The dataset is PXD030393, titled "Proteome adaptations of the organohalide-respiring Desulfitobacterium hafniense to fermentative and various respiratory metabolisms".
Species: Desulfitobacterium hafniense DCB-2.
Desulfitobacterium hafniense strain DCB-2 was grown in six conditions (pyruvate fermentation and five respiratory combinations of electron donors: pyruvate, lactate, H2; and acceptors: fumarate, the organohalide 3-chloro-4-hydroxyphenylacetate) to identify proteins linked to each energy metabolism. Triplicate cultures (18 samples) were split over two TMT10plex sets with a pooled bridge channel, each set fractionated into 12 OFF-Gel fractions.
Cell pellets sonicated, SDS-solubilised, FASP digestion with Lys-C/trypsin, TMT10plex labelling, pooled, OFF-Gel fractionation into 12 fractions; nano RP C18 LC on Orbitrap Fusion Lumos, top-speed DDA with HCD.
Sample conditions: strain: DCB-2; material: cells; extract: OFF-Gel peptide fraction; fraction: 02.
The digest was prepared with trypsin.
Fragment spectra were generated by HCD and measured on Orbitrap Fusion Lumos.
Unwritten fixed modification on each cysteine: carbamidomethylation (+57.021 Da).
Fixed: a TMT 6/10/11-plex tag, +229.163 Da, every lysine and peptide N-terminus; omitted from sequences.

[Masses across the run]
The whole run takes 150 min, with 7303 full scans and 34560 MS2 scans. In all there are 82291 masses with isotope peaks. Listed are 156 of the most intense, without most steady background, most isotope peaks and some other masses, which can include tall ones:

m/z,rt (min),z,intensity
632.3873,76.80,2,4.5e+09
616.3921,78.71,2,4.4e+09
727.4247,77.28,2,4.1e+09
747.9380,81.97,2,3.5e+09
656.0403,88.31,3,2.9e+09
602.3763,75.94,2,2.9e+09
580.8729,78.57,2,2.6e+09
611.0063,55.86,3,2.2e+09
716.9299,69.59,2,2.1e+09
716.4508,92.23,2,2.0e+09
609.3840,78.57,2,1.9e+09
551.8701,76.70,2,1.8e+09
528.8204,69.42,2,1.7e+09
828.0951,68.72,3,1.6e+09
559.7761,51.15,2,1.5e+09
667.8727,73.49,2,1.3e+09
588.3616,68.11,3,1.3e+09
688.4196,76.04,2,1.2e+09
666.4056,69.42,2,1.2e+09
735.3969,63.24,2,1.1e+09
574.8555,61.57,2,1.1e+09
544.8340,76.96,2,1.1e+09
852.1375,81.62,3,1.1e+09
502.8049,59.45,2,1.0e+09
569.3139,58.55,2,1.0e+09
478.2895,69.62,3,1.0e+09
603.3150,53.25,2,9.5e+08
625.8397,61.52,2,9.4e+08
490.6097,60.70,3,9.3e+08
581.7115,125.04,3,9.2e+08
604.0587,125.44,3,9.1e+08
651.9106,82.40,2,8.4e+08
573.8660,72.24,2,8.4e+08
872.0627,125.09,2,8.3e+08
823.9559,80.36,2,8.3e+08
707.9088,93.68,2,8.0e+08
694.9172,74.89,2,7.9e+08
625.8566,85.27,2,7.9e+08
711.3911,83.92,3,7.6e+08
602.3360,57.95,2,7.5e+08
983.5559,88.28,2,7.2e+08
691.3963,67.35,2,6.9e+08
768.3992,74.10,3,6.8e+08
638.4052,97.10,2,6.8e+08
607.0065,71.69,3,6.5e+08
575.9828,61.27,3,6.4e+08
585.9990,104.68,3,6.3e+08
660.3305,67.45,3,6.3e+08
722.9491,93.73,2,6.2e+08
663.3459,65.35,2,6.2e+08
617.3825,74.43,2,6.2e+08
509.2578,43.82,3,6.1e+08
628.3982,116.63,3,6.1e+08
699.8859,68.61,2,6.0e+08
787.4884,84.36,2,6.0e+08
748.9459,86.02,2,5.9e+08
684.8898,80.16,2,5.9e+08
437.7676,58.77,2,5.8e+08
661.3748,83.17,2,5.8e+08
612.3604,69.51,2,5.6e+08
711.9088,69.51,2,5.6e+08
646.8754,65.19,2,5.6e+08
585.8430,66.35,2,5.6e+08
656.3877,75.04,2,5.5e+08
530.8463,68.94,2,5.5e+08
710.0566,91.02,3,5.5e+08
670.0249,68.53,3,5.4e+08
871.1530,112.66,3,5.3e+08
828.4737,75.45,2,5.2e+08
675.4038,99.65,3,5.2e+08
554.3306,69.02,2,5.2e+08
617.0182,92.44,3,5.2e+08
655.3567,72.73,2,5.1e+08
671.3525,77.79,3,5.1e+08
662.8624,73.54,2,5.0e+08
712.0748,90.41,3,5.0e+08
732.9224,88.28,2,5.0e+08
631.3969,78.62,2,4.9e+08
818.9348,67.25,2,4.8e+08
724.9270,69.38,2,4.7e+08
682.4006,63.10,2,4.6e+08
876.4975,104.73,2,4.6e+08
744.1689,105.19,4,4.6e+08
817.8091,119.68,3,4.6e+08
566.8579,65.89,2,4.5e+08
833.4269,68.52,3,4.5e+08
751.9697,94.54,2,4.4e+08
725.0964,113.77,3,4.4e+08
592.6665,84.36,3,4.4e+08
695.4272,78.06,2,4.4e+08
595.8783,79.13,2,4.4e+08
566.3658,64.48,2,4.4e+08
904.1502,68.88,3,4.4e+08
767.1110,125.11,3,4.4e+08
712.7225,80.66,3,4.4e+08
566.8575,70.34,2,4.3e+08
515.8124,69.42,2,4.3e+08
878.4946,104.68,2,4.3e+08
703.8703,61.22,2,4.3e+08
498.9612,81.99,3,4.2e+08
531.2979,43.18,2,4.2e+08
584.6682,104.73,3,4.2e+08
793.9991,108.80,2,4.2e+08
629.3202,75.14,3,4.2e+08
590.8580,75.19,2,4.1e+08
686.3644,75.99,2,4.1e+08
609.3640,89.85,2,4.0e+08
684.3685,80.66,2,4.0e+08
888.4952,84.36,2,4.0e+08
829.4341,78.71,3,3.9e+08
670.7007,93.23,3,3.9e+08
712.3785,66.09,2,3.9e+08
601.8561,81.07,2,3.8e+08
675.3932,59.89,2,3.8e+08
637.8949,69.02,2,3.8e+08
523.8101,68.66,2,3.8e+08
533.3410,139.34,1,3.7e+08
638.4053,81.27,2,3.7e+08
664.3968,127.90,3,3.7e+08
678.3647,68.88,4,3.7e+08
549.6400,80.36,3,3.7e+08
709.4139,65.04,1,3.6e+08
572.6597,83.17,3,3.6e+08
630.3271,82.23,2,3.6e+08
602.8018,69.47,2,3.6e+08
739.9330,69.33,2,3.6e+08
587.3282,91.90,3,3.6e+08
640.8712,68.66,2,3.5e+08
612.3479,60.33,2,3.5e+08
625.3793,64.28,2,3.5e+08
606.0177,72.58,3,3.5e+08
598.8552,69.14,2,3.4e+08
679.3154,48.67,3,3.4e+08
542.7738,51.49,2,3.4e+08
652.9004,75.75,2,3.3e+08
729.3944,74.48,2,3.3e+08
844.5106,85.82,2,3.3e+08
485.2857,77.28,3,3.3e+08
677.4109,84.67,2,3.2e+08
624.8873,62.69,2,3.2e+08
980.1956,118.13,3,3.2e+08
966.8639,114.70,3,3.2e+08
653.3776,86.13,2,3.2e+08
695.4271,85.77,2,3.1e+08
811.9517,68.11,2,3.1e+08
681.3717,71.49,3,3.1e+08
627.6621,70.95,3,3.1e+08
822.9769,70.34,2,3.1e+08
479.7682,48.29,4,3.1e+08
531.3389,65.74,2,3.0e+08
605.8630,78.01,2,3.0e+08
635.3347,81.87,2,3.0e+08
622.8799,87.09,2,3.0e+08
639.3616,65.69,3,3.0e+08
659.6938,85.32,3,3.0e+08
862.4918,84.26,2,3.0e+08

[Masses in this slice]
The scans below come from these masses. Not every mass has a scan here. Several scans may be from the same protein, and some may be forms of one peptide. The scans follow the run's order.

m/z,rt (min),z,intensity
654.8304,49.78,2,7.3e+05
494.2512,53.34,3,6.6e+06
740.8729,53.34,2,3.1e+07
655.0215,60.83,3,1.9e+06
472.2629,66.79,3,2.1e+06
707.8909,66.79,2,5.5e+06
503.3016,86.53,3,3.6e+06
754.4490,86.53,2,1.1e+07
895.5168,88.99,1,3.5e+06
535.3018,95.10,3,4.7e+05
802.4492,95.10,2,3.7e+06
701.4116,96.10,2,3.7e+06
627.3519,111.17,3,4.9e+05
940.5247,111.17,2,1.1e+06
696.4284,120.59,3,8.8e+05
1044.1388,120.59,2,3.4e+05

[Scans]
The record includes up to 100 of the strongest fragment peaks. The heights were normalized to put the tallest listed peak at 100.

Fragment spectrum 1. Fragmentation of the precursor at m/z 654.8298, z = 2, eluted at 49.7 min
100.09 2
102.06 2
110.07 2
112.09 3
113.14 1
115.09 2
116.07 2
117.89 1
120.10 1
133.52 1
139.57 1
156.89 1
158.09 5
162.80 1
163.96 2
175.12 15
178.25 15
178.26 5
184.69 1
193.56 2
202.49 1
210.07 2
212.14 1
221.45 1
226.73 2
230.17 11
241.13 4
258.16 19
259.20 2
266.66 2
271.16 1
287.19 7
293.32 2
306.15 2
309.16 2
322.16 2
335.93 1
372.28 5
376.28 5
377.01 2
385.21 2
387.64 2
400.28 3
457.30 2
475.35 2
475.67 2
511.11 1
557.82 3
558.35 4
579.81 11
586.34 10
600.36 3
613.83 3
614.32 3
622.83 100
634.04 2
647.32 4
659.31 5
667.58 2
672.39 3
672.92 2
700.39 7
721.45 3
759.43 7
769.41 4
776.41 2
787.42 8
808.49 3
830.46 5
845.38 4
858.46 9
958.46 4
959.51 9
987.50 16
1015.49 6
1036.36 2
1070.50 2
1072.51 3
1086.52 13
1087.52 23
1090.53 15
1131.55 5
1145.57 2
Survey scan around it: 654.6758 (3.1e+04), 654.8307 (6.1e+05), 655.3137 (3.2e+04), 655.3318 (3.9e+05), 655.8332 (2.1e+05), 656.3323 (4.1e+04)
Candidate: GLGENSAEM[Oxidation]R
Estimated confidence: 99%
Identified fragments: {"102.06": "E immonium", "112.09": "R-NH3 immonium", "158.09": "y1-NH3", "175.12": "y1", "230.17": "cleaved tag", "258.16": "y2-CH4SO", "259.20": "a1", "287.19": "b1", "322.16": "y2", "372.28": "a2", "400.28": "b2", "457.30": "b3", "558.35": "a4", "586.34": "b4", "622.83": "prec-CH4SO 2+", "659.31": "y6-CH4SO", "672.39": "a5", "700.39": "b5", "759.43": "a6", "769.41": "b6-H2O", "787.42": "b6", "830.46": "a7", "845.38": "y8-CH4SO", "858.46": "b7", "958.46": "y9-CH4SO", "959.51": "a8", "987.50": "b8"}

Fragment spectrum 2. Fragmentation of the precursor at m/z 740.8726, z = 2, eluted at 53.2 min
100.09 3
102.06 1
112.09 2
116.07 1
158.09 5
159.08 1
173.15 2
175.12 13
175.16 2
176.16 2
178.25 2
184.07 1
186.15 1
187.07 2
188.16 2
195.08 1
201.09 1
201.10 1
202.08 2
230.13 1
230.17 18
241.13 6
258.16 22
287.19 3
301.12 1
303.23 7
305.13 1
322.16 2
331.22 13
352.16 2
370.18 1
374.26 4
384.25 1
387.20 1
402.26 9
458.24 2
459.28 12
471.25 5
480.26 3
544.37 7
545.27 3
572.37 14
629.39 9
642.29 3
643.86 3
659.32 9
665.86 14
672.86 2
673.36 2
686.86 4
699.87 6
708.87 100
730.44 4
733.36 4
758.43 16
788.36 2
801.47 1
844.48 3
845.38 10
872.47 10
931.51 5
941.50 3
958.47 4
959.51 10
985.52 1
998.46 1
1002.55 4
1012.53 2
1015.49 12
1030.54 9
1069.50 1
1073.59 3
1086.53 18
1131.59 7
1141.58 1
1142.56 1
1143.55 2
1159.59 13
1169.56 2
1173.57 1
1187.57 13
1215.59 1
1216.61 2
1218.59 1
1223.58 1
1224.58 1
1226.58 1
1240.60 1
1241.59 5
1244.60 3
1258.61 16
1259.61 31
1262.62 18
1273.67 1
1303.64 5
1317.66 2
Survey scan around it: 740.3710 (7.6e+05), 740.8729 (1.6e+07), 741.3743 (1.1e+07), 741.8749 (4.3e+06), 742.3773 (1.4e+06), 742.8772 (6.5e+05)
Relative to scan 1, this peptide measures about 172.09 Da heavier. Shared peaks include that scan's y1 and y2. Shifted by that mass: that scan's b1 to 459.28 (b3 here), b2 to 572.37 (b4 here), b3 to 629.39 (b5 here), b4 to 758.43 (b6 here), b5 to 872.47 (b7 here).
Candidate: TAGLGENSAEM[Oxidation]R
Estimated confidence: 99%
Identified fragments: {"102.06": "E immonium", "112.09": "R-NH3 immonium", "158.09": "y1-NH3", "175.12": "y1", "230.17": "cleaved tag", "258.16": "y2-CH4SO", "301.12": "internal GEN", "303.23": "a1", "305.13": "y2-NH3", "322.16": "y2", "331.22": "b1", "374.26": "a2", "384.25": "b2-H2O", "387.20": "y3-CH4SO", "402.26": "b2", "458.24": "y4-CH4SO", "459.28": "b3", "544.37": "a4", "545.27": "y5-CH4SO", "572.37": "b4", "629.39": "b5", "659.32": "y6-CH4SO", "708.87": "prec-CH4SO 2+", "730.44": "a6", "758.43": "b6", "788.36": "y7-CH4SO", "844.48": "a7", "845.38": "y8-CH4SO", "872.47": "b7", "931.51": "a8", "941.50": "b8-H2O", "958.47": "y9-CH4SO", "959.51": "b8", "1002.55": "a9", "1012.53": "b9-H2O", "1015.49": "y10-CH4SO", "1030.54": "b9", "1086.53": "y11-CH4SO", "1131.59": "a10", "1141.58": "b10-H2O", "1142.56": "b10-NH3", "1159.59": "b10"}

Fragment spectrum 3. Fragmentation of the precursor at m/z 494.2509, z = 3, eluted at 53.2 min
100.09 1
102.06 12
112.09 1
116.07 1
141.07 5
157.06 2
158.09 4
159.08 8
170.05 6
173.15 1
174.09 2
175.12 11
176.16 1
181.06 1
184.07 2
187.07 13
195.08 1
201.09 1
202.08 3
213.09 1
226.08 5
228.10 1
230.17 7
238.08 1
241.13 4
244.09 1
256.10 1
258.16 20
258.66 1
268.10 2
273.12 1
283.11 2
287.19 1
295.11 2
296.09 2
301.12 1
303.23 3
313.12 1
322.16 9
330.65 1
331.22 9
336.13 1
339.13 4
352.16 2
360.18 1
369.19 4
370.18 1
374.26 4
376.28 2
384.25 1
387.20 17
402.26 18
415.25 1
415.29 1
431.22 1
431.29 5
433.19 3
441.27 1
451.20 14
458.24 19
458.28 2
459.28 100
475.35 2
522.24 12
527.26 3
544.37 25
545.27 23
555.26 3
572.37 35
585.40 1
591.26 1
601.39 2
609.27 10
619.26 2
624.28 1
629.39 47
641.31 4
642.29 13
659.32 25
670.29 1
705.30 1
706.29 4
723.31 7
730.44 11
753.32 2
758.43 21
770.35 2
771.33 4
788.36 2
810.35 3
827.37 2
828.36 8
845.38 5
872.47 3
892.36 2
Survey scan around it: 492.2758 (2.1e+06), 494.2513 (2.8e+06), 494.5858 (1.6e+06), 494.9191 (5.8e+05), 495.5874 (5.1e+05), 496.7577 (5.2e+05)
The same neutral mass as scan 2, at another charge and at about the same time. The peaks in common include that scan's b2, b3, b4, b5, b6, b7, y1 and y2.
Candidate: TAGLGENSAEM[Oxidation]R
Estimated confidence: 99%
Identified fragments: {"102.06": "E immonium", "112.09": "R-NH3 immonium", "141.07": "internal SA-H2O", "158.09": "y1-NH3", "159.08": "internal SA", "174.09": "internal NS-CO", "175.12": "y1", "184.07": "internal NS-H2O", "187.07": "internal GE", "201.09": "internal AE", "202.08": "internal NS", "226.08": "internal EN-H2O", "230.17": "cleaved tag", "244.09": "internal EN", "258.16": "y2-CH4SO", "273.12": "internal NSA", "283.11": "internal GEN-H2O", "301.12": "internal GEN", "303.23": "a1", "322.16": "y2", "331.22": "b1", "374.26": "a2", "384.25": "b2-H2O", "387.20": "y3-CH4SO", "402.26": "b2", "431.29": "a3", "433.19": "y3-H2O", "441.27": "b3-H2O", "451.20": "y3", "458.24": "y4-CH4SO", "459.28": "b3", "522.24": "y4", "544.37": "a4", "545.27": "y5-CH4SO", "572.37": "b4", "591.26": "y5-H2O", "601.39": "a5", "609.27": "y5", "629.39": "b5", "659.32": "y6-CH4SO", "705.30": "y6-H2O", "706.29": "y6-NH3", "723.31": "y6", "730.44": "a6", "758.43": "b6", "788.36": "y7-CH4SO", "845.38": "y8-CH4SO", "872.47": "b7", "892.36": "y8-NH3"}

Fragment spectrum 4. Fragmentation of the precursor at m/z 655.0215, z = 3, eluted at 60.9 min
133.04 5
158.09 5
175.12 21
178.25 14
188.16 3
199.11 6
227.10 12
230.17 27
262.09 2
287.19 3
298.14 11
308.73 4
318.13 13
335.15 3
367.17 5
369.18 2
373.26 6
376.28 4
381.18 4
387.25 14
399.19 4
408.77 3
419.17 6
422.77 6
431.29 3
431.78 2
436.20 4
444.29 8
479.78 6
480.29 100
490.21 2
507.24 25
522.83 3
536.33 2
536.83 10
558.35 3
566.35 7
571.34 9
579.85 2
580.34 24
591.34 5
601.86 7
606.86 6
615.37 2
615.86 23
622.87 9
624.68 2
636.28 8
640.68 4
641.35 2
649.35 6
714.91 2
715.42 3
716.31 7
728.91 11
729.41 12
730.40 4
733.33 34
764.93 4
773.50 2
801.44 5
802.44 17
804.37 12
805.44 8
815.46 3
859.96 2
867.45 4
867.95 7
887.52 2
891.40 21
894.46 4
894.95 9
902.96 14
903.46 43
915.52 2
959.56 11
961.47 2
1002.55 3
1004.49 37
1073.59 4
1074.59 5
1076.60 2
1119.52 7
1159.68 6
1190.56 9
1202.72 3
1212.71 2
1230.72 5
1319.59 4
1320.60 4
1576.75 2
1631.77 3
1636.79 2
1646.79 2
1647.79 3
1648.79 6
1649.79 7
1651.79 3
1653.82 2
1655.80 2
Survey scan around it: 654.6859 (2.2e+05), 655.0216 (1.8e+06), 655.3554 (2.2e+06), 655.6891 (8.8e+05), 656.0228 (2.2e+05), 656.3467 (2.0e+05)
Candidate: GKEADISAPEATCR
Estimated confidence: 99%
Identified fragments: {"133.04": "C(cam) immonium", "158.09": "y1-NH3", "175.12": "y1", "199.11": "internal PE-CO", "227.10": "internal PE", "230.17": "cleaved tag", "262.09": "internal TC", "287.19": "b1", "298.14": "internal APE", "318.13": "y2-NH3", "335.15": "y2", "367.17": "y6 2+", "369.18": "internal APEA", "387.25": "b3 2+", "399.19": "internal PEAT", "419.17": "y3-NH3", "422.77": "b4 2+", "436.20": "y3", "480.29": "b5 2+", "490.21": "y4-NH3", "507.24": "y4", "536.83": "b6 2+", "558.35": "internal KEA", "571.34": "b7-H2O 2+", "580.34": "b7 2+", "606.86": "b8-H2O 2+", "615.86": "b8 2+", "636.28": "y5", "649.35": "prec-NH3 3+", "716.31": "y6-NH3", "728.91": "b10 2+", "729.41": "b10 2+ isotope", "733.33": "y6", "773.50": "b3", "804.37": "y7", "891.40": "y8", "959.56": "b5", "1004.49": "y9", "1119.52": "y10", "1159.68": "b7", "1190.56": "y11", "1202.72": "a8", "1212.71": "b8-H2O", "1230.72": "b8", "1319.59": "y12", "1320.60": "y12 isotope"}

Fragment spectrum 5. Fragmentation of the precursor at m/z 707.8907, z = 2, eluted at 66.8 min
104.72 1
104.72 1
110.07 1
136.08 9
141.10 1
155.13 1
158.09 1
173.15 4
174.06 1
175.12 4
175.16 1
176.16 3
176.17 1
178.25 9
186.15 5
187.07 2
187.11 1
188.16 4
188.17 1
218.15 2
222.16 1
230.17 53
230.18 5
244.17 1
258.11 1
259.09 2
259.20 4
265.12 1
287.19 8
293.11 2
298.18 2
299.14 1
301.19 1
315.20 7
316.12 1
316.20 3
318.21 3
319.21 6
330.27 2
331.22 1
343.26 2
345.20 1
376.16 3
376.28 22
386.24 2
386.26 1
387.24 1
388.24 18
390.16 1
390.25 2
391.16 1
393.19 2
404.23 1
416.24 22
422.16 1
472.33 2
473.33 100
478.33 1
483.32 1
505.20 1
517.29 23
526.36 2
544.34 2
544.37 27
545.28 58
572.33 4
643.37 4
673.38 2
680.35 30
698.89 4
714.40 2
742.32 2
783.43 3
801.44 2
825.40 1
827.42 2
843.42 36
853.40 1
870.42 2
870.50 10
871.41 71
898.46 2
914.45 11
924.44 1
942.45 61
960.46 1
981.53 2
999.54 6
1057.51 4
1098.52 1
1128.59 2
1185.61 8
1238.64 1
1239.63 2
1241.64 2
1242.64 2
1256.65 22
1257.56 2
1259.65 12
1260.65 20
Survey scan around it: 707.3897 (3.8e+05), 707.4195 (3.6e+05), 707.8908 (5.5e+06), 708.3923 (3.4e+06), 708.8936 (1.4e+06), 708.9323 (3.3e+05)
Candidate: GEEYYAPK
Estimated confidence: 99%
Identified fragments: {"136.08": "Y immonium", "230.17": "cleaved tag", "259.09": "internal EE", "259.20": "a1", "265.12": "internal EY-CO", "287.19": "b1", "293.11": "internal EY", "376.28": "y1", "388.24": "a2", "416.24": "b2", "422.16": "internal EEY", "473.33": "y2", "517.29": "a3", "526.36": "y3-H2O", "544.37": "y3", "545.28": "b3", "698.89": "prec-H2O 2+", "843.42": "a5", "853.40": "b5-H2O", "870.50": "y5", "871.41": "b5", "914.45": "a6", "924.44": "b6-H2O", "942.45": "b6", "981.53": "y6-H2O", "999.54": "y6", "1128.59": "y7"}

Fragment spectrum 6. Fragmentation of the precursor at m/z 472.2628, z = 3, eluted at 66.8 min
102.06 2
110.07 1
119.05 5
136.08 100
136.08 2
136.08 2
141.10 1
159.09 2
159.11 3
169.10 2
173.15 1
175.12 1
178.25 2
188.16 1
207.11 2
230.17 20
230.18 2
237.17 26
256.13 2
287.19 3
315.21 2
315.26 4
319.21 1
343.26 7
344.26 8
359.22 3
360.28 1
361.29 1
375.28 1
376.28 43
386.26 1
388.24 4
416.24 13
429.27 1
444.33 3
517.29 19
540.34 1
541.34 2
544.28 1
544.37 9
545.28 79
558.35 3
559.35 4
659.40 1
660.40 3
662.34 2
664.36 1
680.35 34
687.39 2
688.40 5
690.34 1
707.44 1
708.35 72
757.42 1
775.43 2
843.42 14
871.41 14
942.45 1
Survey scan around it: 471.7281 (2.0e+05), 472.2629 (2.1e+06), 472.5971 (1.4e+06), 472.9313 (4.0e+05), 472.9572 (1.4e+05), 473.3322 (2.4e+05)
Same neutral mass as scan 5, in a different charge state and at about the same time. The peaks in common include scan 5's b1, b2, b3, b5, b6, y1 and y3.
Candidate: GEEYYAPK
Estimated confidence: 99%
Identified fragments: {"102.06": "E immonium", "136.08": "Y immonium", "141.10": "internal AP-CO", "169.10": "internal AP", "230.17": "cleaved tag", "237.17": "y2 2+", "287.19": "b1", "376.28": "y1", "388.24": "a2", "416.24": "b2", "517.29": "a3", "544.37": "y3", "545.28": "b3", "680.35": "a4", "690.34": "b4-H2O", "707.44": "y4", "708.35": "b4", "843.42": "a5", "871.41": "b5", "942.45": "b6"}

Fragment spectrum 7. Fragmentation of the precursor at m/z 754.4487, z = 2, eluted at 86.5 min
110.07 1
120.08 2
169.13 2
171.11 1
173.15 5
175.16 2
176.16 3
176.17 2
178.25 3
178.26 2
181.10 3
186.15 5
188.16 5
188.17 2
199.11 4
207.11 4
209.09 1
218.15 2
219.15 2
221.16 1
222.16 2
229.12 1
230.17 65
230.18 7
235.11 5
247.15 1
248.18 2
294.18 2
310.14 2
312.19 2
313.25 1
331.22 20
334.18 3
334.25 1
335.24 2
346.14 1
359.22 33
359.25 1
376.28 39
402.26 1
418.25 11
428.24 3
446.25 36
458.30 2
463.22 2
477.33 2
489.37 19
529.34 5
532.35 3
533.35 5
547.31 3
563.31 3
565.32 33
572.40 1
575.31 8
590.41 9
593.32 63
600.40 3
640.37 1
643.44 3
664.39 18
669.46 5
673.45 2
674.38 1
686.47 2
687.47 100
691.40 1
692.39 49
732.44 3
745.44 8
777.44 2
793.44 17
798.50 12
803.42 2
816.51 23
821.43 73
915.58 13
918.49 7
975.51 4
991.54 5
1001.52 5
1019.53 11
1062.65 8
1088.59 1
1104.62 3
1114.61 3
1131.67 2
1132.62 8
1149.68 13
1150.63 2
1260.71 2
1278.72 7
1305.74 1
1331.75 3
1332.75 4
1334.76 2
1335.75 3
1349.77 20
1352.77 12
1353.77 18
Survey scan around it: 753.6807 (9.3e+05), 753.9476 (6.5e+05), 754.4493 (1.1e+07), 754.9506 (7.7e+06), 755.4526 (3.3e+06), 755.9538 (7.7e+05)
Candidate: ESFVEPTLK
Estimated confidence: 99%
Identified fragments: {"120.08": "F immonium", "171.11": "internal PT-CO", "181.10": "internal PT-H2O", "199.11": "internal PT", "207.11": "internal SF-CO", "219.15": "internal FV-CO", "229.12": "internal VE", "230.17": "cleaved tag", "235.11": "internal SF", "247.15": "internal FV", "294.18": "internal PTL-H2O", "312.19": "internal PTL", "331.22": "a1", "334.18": "internal SFV", "359.22": "b1", "359.25": "y1-NH3", "376.28": "y1", "418.25": "a2", "428.24": "b2-H2O", "446.25": "b2", "463.22": "internal SFVE", "489.37": "y2", "565.32": "a3", "572.40": "y3-H2O", "575.31": "b3-H2O", "590.41": "y3", "593.32": "b3", "664.39": "a4", "669.46": "y4-H2O", "674.38": "b4-H2O", "687.47": "y4", "692.39": "b4", "745.44": "prec-H2O 2+", "793.44": "a5", "798.50": "y5-H2O", "803.42": "b5-H2O", "816.51": "y5", "821.43": "b5", "915.58": "y6", "918.49": "b6", "991.54": "a7", "1001.52": "b7-H2O", "1019.53": "b7", "1062.65": "y7", "1104.62": "a8", "1114.61": "b8-H2O", "1131.67": "y8-H2O", "1132.62": "b8", "1149.68": "y8"}

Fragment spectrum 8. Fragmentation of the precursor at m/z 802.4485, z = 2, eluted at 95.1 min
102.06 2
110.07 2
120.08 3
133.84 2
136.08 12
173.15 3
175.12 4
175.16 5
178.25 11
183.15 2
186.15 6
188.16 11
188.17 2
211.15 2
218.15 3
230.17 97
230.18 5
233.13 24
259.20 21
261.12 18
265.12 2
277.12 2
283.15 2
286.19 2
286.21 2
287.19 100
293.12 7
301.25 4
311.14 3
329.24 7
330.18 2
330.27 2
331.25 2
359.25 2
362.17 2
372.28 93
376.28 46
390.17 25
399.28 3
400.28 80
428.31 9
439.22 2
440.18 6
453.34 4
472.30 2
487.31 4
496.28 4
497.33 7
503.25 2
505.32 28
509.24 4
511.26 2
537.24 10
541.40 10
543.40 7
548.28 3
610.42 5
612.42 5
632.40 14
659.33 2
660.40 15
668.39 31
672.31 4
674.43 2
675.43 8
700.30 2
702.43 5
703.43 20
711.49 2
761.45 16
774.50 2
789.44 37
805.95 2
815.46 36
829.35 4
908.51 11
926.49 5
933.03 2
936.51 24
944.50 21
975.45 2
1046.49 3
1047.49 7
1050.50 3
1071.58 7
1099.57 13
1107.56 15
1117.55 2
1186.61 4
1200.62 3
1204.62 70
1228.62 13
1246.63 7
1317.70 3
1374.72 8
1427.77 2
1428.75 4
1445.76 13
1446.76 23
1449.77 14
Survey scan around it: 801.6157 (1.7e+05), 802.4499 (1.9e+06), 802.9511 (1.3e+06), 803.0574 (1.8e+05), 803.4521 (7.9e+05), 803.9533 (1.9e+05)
Candidate: GLPYEFYEK
Estimated confidence: 99%
Identified fragments: {"102.06": "E immonium", "120.08": "F immonium", "136.08": "Y immonium", "183.15": "internal LP-CO", "211.15": "internal LP", "230.17": "cleaved tag", "233.13": "internal PY-CO", "259.20": "a1", "261.12": "internal PY", "265.12": "internal YE-CO", "277.12": "internal EF", "283.15": "internal FY-CO", "287.19": "b1", "293.12": "internal YE", "311.14": "internal FY", "359.25": "y1-NH3", "372.28": "a2", "376.28": "y1", "390.17": "internal PYE", "400.28": "b2", "440.18": "internal YEF", "487.31": "y2-H2O", "497.33": "b3", "503.25": "internal LPYE", "505.32": "y2", "537.24": "internal PYEF", "632.40": "a4", "660.40": "b4", "668.39": "y3", "700.30": "internal PYEFY", "761.45": "a5", "789.44": "b5", "815.46": "y4", "829.35": "internal PYEFYE", "908.51": "a6", "926.49": "y5-H2O", "936.51": "b6", "944.50": "y5", "1071.58": "a7", "1099.57": "b7", "1107.56": "y6", "1186.61": "y7-H2O", "1200.62": "a8", "1204.62": "y7", "1228.62": "b8", "1317.70": "y8"}

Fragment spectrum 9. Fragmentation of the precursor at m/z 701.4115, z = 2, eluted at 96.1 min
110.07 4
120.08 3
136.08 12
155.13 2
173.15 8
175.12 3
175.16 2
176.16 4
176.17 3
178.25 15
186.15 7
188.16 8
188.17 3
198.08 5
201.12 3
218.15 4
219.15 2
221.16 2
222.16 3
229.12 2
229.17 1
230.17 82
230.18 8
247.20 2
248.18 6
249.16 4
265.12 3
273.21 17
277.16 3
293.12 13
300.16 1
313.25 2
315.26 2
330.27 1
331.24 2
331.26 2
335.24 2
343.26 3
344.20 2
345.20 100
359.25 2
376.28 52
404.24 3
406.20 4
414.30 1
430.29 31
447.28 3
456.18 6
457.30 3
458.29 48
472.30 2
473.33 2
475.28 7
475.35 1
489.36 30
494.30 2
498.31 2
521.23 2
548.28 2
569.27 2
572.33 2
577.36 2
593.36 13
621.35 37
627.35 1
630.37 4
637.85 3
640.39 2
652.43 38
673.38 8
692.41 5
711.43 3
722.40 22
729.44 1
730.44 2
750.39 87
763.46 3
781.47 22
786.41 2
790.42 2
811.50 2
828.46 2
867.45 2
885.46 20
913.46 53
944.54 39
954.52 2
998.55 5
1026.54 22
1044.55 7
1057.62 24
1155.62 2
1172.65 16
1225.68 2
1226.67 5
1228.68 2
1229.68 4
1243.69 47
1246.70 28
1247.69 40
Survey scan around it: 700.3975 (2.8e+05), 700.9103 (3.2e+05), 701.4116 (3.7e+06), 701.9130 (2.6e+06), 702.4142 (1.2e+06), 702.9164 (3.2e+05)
Candidate: DIYEYLK
Estimated confidence: 99%
Identified fragments: {"136.08": "Y immonium", "230.17": "cleaved tag", "249.16": "internal IY-CO", "265.12": "internal YE-CO", "277.16": "internal IY", "293.12": "internal YE", "345.20": "b1", "359.25": "y1-NH3", "376.28": "y1", "406.20": "internal IYE", "430.29": "a2", "456.18": "internal YEY", "458.29": "b2", "489.36": "y2", "569.27": "internal IYEY", "593.36": "a3", "621.35": "b3", "652.43": "y3", "692.41": "prec-H2O 2+", "722.40": "a4", "750.39": "b4", "763.46": "y4-H2O", "781.47": "y4", "885.46": "a5", "913.46": "b5", "944.54": "y5", "998.55": "a6", "1026.54": "b6", "1057.62": "y6"}

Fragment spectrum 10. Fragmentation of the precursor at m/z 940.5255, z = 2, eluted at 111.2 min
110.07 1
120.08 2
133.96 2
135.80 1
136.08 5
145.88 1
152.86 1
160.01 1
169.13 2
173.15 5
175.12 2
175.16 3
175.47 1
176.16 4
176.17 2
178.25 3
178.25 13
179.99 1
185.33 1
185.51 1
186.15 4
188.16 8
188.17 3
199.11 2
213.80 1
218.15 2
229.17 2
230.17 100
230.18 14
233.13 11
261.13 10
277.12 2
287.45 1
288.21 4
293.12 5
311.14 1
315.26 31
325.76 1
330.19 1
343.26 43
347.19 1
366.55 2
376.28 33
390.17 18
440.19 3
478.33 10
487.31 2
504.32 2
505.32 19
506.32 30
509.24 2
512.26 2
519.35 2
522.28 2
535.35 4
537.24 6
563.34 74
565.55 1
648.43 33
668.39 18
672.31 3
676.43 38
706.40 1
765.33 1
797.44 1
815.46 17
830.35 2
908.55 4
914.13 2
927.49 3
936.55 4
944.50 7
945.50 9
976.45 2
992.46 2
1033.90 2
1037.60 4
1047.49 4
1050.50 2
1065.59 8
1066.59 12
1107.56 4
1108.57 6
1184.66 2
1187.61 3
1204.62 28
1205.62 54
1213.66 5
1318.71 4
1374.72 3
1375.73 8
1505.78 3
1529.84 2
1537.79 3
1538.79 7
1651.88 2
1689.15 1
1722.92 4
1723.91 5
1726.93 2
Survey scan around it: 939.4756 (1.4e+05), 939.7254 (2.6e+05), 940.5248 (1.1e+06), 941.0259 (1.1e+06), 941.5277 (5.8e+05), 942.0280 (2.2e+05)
Relative to scan 8, the neutral mass is about 276.15 Da heavier. The peaks in common include scan 8's y1, y2, y3, y4, y5, y6 and y7. Moved by the same mass: that scan's b1 to 563.34 (b3 here), b2 to 676.43 (b4 here), b4 to 936.55 (b6 here), b5 to 1065.59 (b7 here), b7 to 1375.73 (b9 here).
Candidate: LYGLPYEFYEK
Estimated confidence: 99%
Identified fragments: {"120.08": "F immonium", "136.08": "Y immonium", "230.17": "cleaved tag", "233.13": "internal PY-CO", "261.13": "internal PY", "277.12": "internal EF", "293.12": "internal YE", "311.14": "internal FY", "315.26": "a1", "343.26": "b1", "376.28": "y1", "390.17": "internal PYE", "440.19": "internal YEF", "478.33": "a2", "487.31": "y2-H2O", "505.32": "y2", "506.32": "b2", "535.35": "a3", "537.24": "internal PYEF", "563.34": "b3", "648.43": "a4", "668.39": "y3", "676.43": "b4", "797.44": "y4-H2O", "815.46": "y4", "908.55": "a6", "936.55": "b6", "944.50": "y5", "1037.60": "a7", "1065.59": "b7", "1107.56": "y6", "1204.62": "y7", "1374.72": "y9", "1375.73": "b9", "1537.79": "y10"}

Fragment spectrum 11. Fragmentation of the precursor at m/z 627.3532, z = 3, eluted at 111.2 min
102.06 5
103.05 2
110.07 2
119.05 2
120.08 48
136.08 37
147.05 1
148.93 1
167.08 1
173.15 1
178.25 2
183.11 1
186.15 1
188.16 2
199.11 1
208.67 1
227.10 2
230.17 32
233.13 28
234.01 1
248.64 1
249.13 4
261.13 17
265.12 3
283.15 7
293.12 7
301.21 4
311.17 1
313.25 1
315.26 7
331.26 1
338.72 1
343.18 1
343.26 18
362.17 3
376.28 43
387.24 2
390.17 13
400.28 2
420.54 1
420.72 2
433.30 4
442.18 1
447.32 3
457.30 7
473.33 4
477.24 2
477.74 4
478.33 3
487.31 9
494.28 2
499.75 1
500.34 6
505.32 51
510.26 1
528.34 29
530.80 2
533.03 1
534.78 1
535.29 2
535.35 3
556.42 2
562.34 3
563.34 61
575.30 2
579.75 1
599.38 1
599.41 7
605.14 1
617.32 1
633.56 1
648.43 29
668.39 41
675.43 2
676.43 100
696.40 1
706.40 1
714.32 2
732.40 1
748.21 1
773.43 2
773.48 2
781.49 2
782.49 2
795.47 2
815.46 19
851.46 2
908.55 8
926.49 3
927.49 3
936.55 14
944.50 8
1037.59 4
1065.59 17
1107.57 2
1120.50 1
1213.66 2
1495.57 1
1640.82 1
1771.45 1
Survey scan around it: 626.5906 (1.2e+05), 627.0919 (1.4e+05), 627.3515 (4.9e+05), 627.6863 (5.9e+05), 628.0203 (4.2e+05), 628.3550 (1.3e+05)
Same neutral mass as scan 10, at another charge and at about the same time. Recurring here: that scan's b6, b7, y1, y2, y3, y4, y5 and y6.
Candidate: LYGLPYEFYEK
Estimated confidence: 98%
Identified fragments: {"102.06": "E immonium", "120.08": "F immonium", "136.08": "Y immonium", "230.17": "cleaved tag", "233.13": "internal PY-CO", "261.13": "internal PY", "265.12": "internal YE-CO", "293.12": "internal YE", "315.26": "a1", "343.26": "b1", "376.28": "y1", "390.17": "internal PYE", "478.33": "a2", "487.31": "y2-H2O", "505.32": "y2", "535.35": "a3", "563.34": "b3", "648.43": "a4", "668.39": "y3", "676.43": "b4", "773.48": "b5", "815.46": "y4", "908.55": "a6", "926.49": "y5-H2O", "927.49": "y5-H2O isotope", "936.55": "b6", "944.50": "y5", "1037.59": "a7", "1065.59": "b7", "1107.57": "y6"}

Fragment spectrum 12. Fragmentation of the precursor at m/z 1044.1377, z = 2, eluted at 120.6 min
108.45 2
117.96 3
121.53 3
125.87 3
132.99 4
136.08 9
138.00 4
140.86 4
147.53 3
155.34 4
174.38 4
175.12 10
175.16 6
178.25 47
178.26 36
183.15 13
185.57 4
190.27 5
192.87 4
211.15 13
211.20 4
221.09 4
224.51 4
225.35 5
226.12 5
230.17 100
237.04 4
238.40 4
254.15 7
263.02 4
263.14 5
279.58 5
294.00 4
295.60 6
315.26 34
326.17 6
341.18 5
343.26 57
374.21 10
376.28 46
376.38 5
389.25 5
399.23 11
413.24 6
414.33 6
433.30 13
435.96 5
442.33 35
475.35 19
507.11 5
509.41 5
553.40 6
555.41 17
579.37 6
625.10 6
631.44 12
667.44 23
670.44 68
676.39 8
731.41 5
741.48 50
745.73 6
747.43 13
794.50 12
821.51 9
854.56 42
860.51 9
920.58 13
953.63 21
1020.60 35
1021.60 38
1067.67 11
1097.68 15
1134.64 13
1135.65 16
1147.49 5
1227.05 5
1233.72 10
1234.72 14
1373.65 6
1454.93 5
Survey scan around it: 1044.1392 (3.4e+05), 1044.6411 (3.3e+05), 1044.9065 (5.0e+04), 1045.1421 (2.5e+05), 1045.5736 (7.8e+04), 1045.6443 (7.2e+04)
Candidate: LVLDALVNPEYGVVK
Estimated confidence: 99%
Identified fragments: {"136.08": "Y immonium", "221.09": "internal YG", "230.17": "cleaved tag", "315.26": "a1", "343.26": "b1", "376.28": "y1", "399.23": "internal VLDA", "413.24": "internal LDAL", "414.33": "a2", "442.33": "b2", "475.35": "y2", "555.41": "b3", "631.44": "y4", "670.44": "b4", "741.48": "b5", "794.50": "y5", "854.56": "b6", "953.63": "b7", "1020.60": "y7", "1021.60": "y7 isotope", "1067.67": "b8", "1134.64": "y8", "1135.65": "y8 isotope", "1233.72": "y9", "1234.72": "y9 isotope"}

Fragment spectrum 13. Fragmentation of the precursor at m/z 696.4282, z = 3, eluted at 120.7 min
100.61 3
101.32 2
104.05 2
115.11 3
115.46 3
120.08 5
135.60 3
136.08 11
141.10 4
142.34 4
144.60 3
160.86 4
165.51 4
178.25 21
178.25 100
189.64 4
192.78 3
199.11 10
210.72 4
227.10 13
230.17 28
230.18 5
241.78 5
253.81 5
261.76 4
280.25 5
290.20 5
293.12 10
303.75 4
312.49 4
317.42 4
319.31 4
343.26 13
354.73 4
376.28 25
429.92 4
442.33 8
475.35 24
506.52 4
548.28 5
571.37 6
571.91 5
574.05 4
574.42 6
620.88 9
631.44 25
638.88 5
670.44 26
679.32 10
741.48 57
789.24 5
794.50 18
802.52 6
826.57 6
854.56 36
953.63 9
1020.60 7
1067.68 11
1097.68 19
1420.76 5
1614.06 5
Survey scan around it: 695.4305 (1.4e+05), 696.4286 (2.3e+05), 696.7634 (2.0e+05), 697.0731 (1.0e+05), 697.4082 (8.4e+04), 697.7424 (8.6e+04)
The same neutral mass as scan 12, at another charge and at about the same time. The peaks in common include that scan's b6, b7, b8, y1, y2, y4, y5 and y7.
Candidate: LVLDALVNPEYGVVK
Estimated confidence: 99%
Identified fragments: {"136.08": "Y immonium", "199.11": "internal PE-CO", "227.10": "internal PE", "230.17": "cleaved tag", "293.12": "internal EY", "343.26": "b1", "376.28": "y1", "442.33": "b2", "475.35": "y2", "574.42": "y3", "631.44": "y4", "670.44": "b4", "741.48": "b5", "794.50": "y5", "826.57": "a6", "854.56": "b6", "953.63": "b7", "1020.60": "y7", "1067.68": "b8"}

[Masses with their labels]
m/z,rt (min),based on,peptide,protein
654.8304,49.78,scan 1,GLGENSAEM[Oxidation]R,ackA
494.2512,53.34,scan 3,TAGLGENSAEM[Oxidation]R,ackA
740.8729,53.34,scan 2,TAGLGENSAEM[Oxidation]R,ackA
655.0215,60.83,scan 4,GKEADISAPEATCR,ackA
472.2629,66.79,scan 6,GEEYYAPK,FAD-dependent protein C-terminal domain-containing protein (B8G0Z9)
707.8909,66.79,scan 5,GEEYYAPK,FAD-dependent protein C-terminal domain-containing protein (B8G0Z9)
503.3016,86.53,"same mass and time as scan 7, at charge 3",ESFVEPTLK,FAD-dependent protein C-terminal domain-containing protein (B8G0Z9)
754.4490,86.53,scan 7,ESFVEPTLK,FAD-dependent protein C-terminal domain-containing protein (B8G0Z9)
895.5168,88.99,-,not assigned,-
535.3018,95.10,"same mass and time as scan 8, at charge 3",GLPYEFYEK,ackA
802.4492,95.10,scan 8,GLPYEFYEK,ackA
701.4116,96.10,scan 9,DIYEYLK,FAD-dependent protein C-terminal domain-containing protein (B8G0Z9)
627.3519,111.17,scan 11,LYGLPYEFYEK,ackA
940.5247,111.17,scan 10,LYGLPYEFYEK,ackA
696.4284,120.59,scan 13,LVLDALVNPEYGVVK,ackA
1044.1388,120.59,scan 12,LVLDALVNPEYGVVK,ackA

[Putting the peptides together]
- Scans 1, 2, 3, 4, 8, 10, 11, 12 and 13: 6 peptides of Acetate kinase (ackA, B8FRT2). These scans cover residues 66-80, 161-171, 329-340 and 363-376 of its 399 residues.
- Scans 5, 6, 7 and 9: 3 peptides of FAD-dependent protein C-terminal domain-containing protein (Dhaf_1155, B8G0Z9). These scans cover residues 168-174, 207-214 and 372-380 of its 477 residues.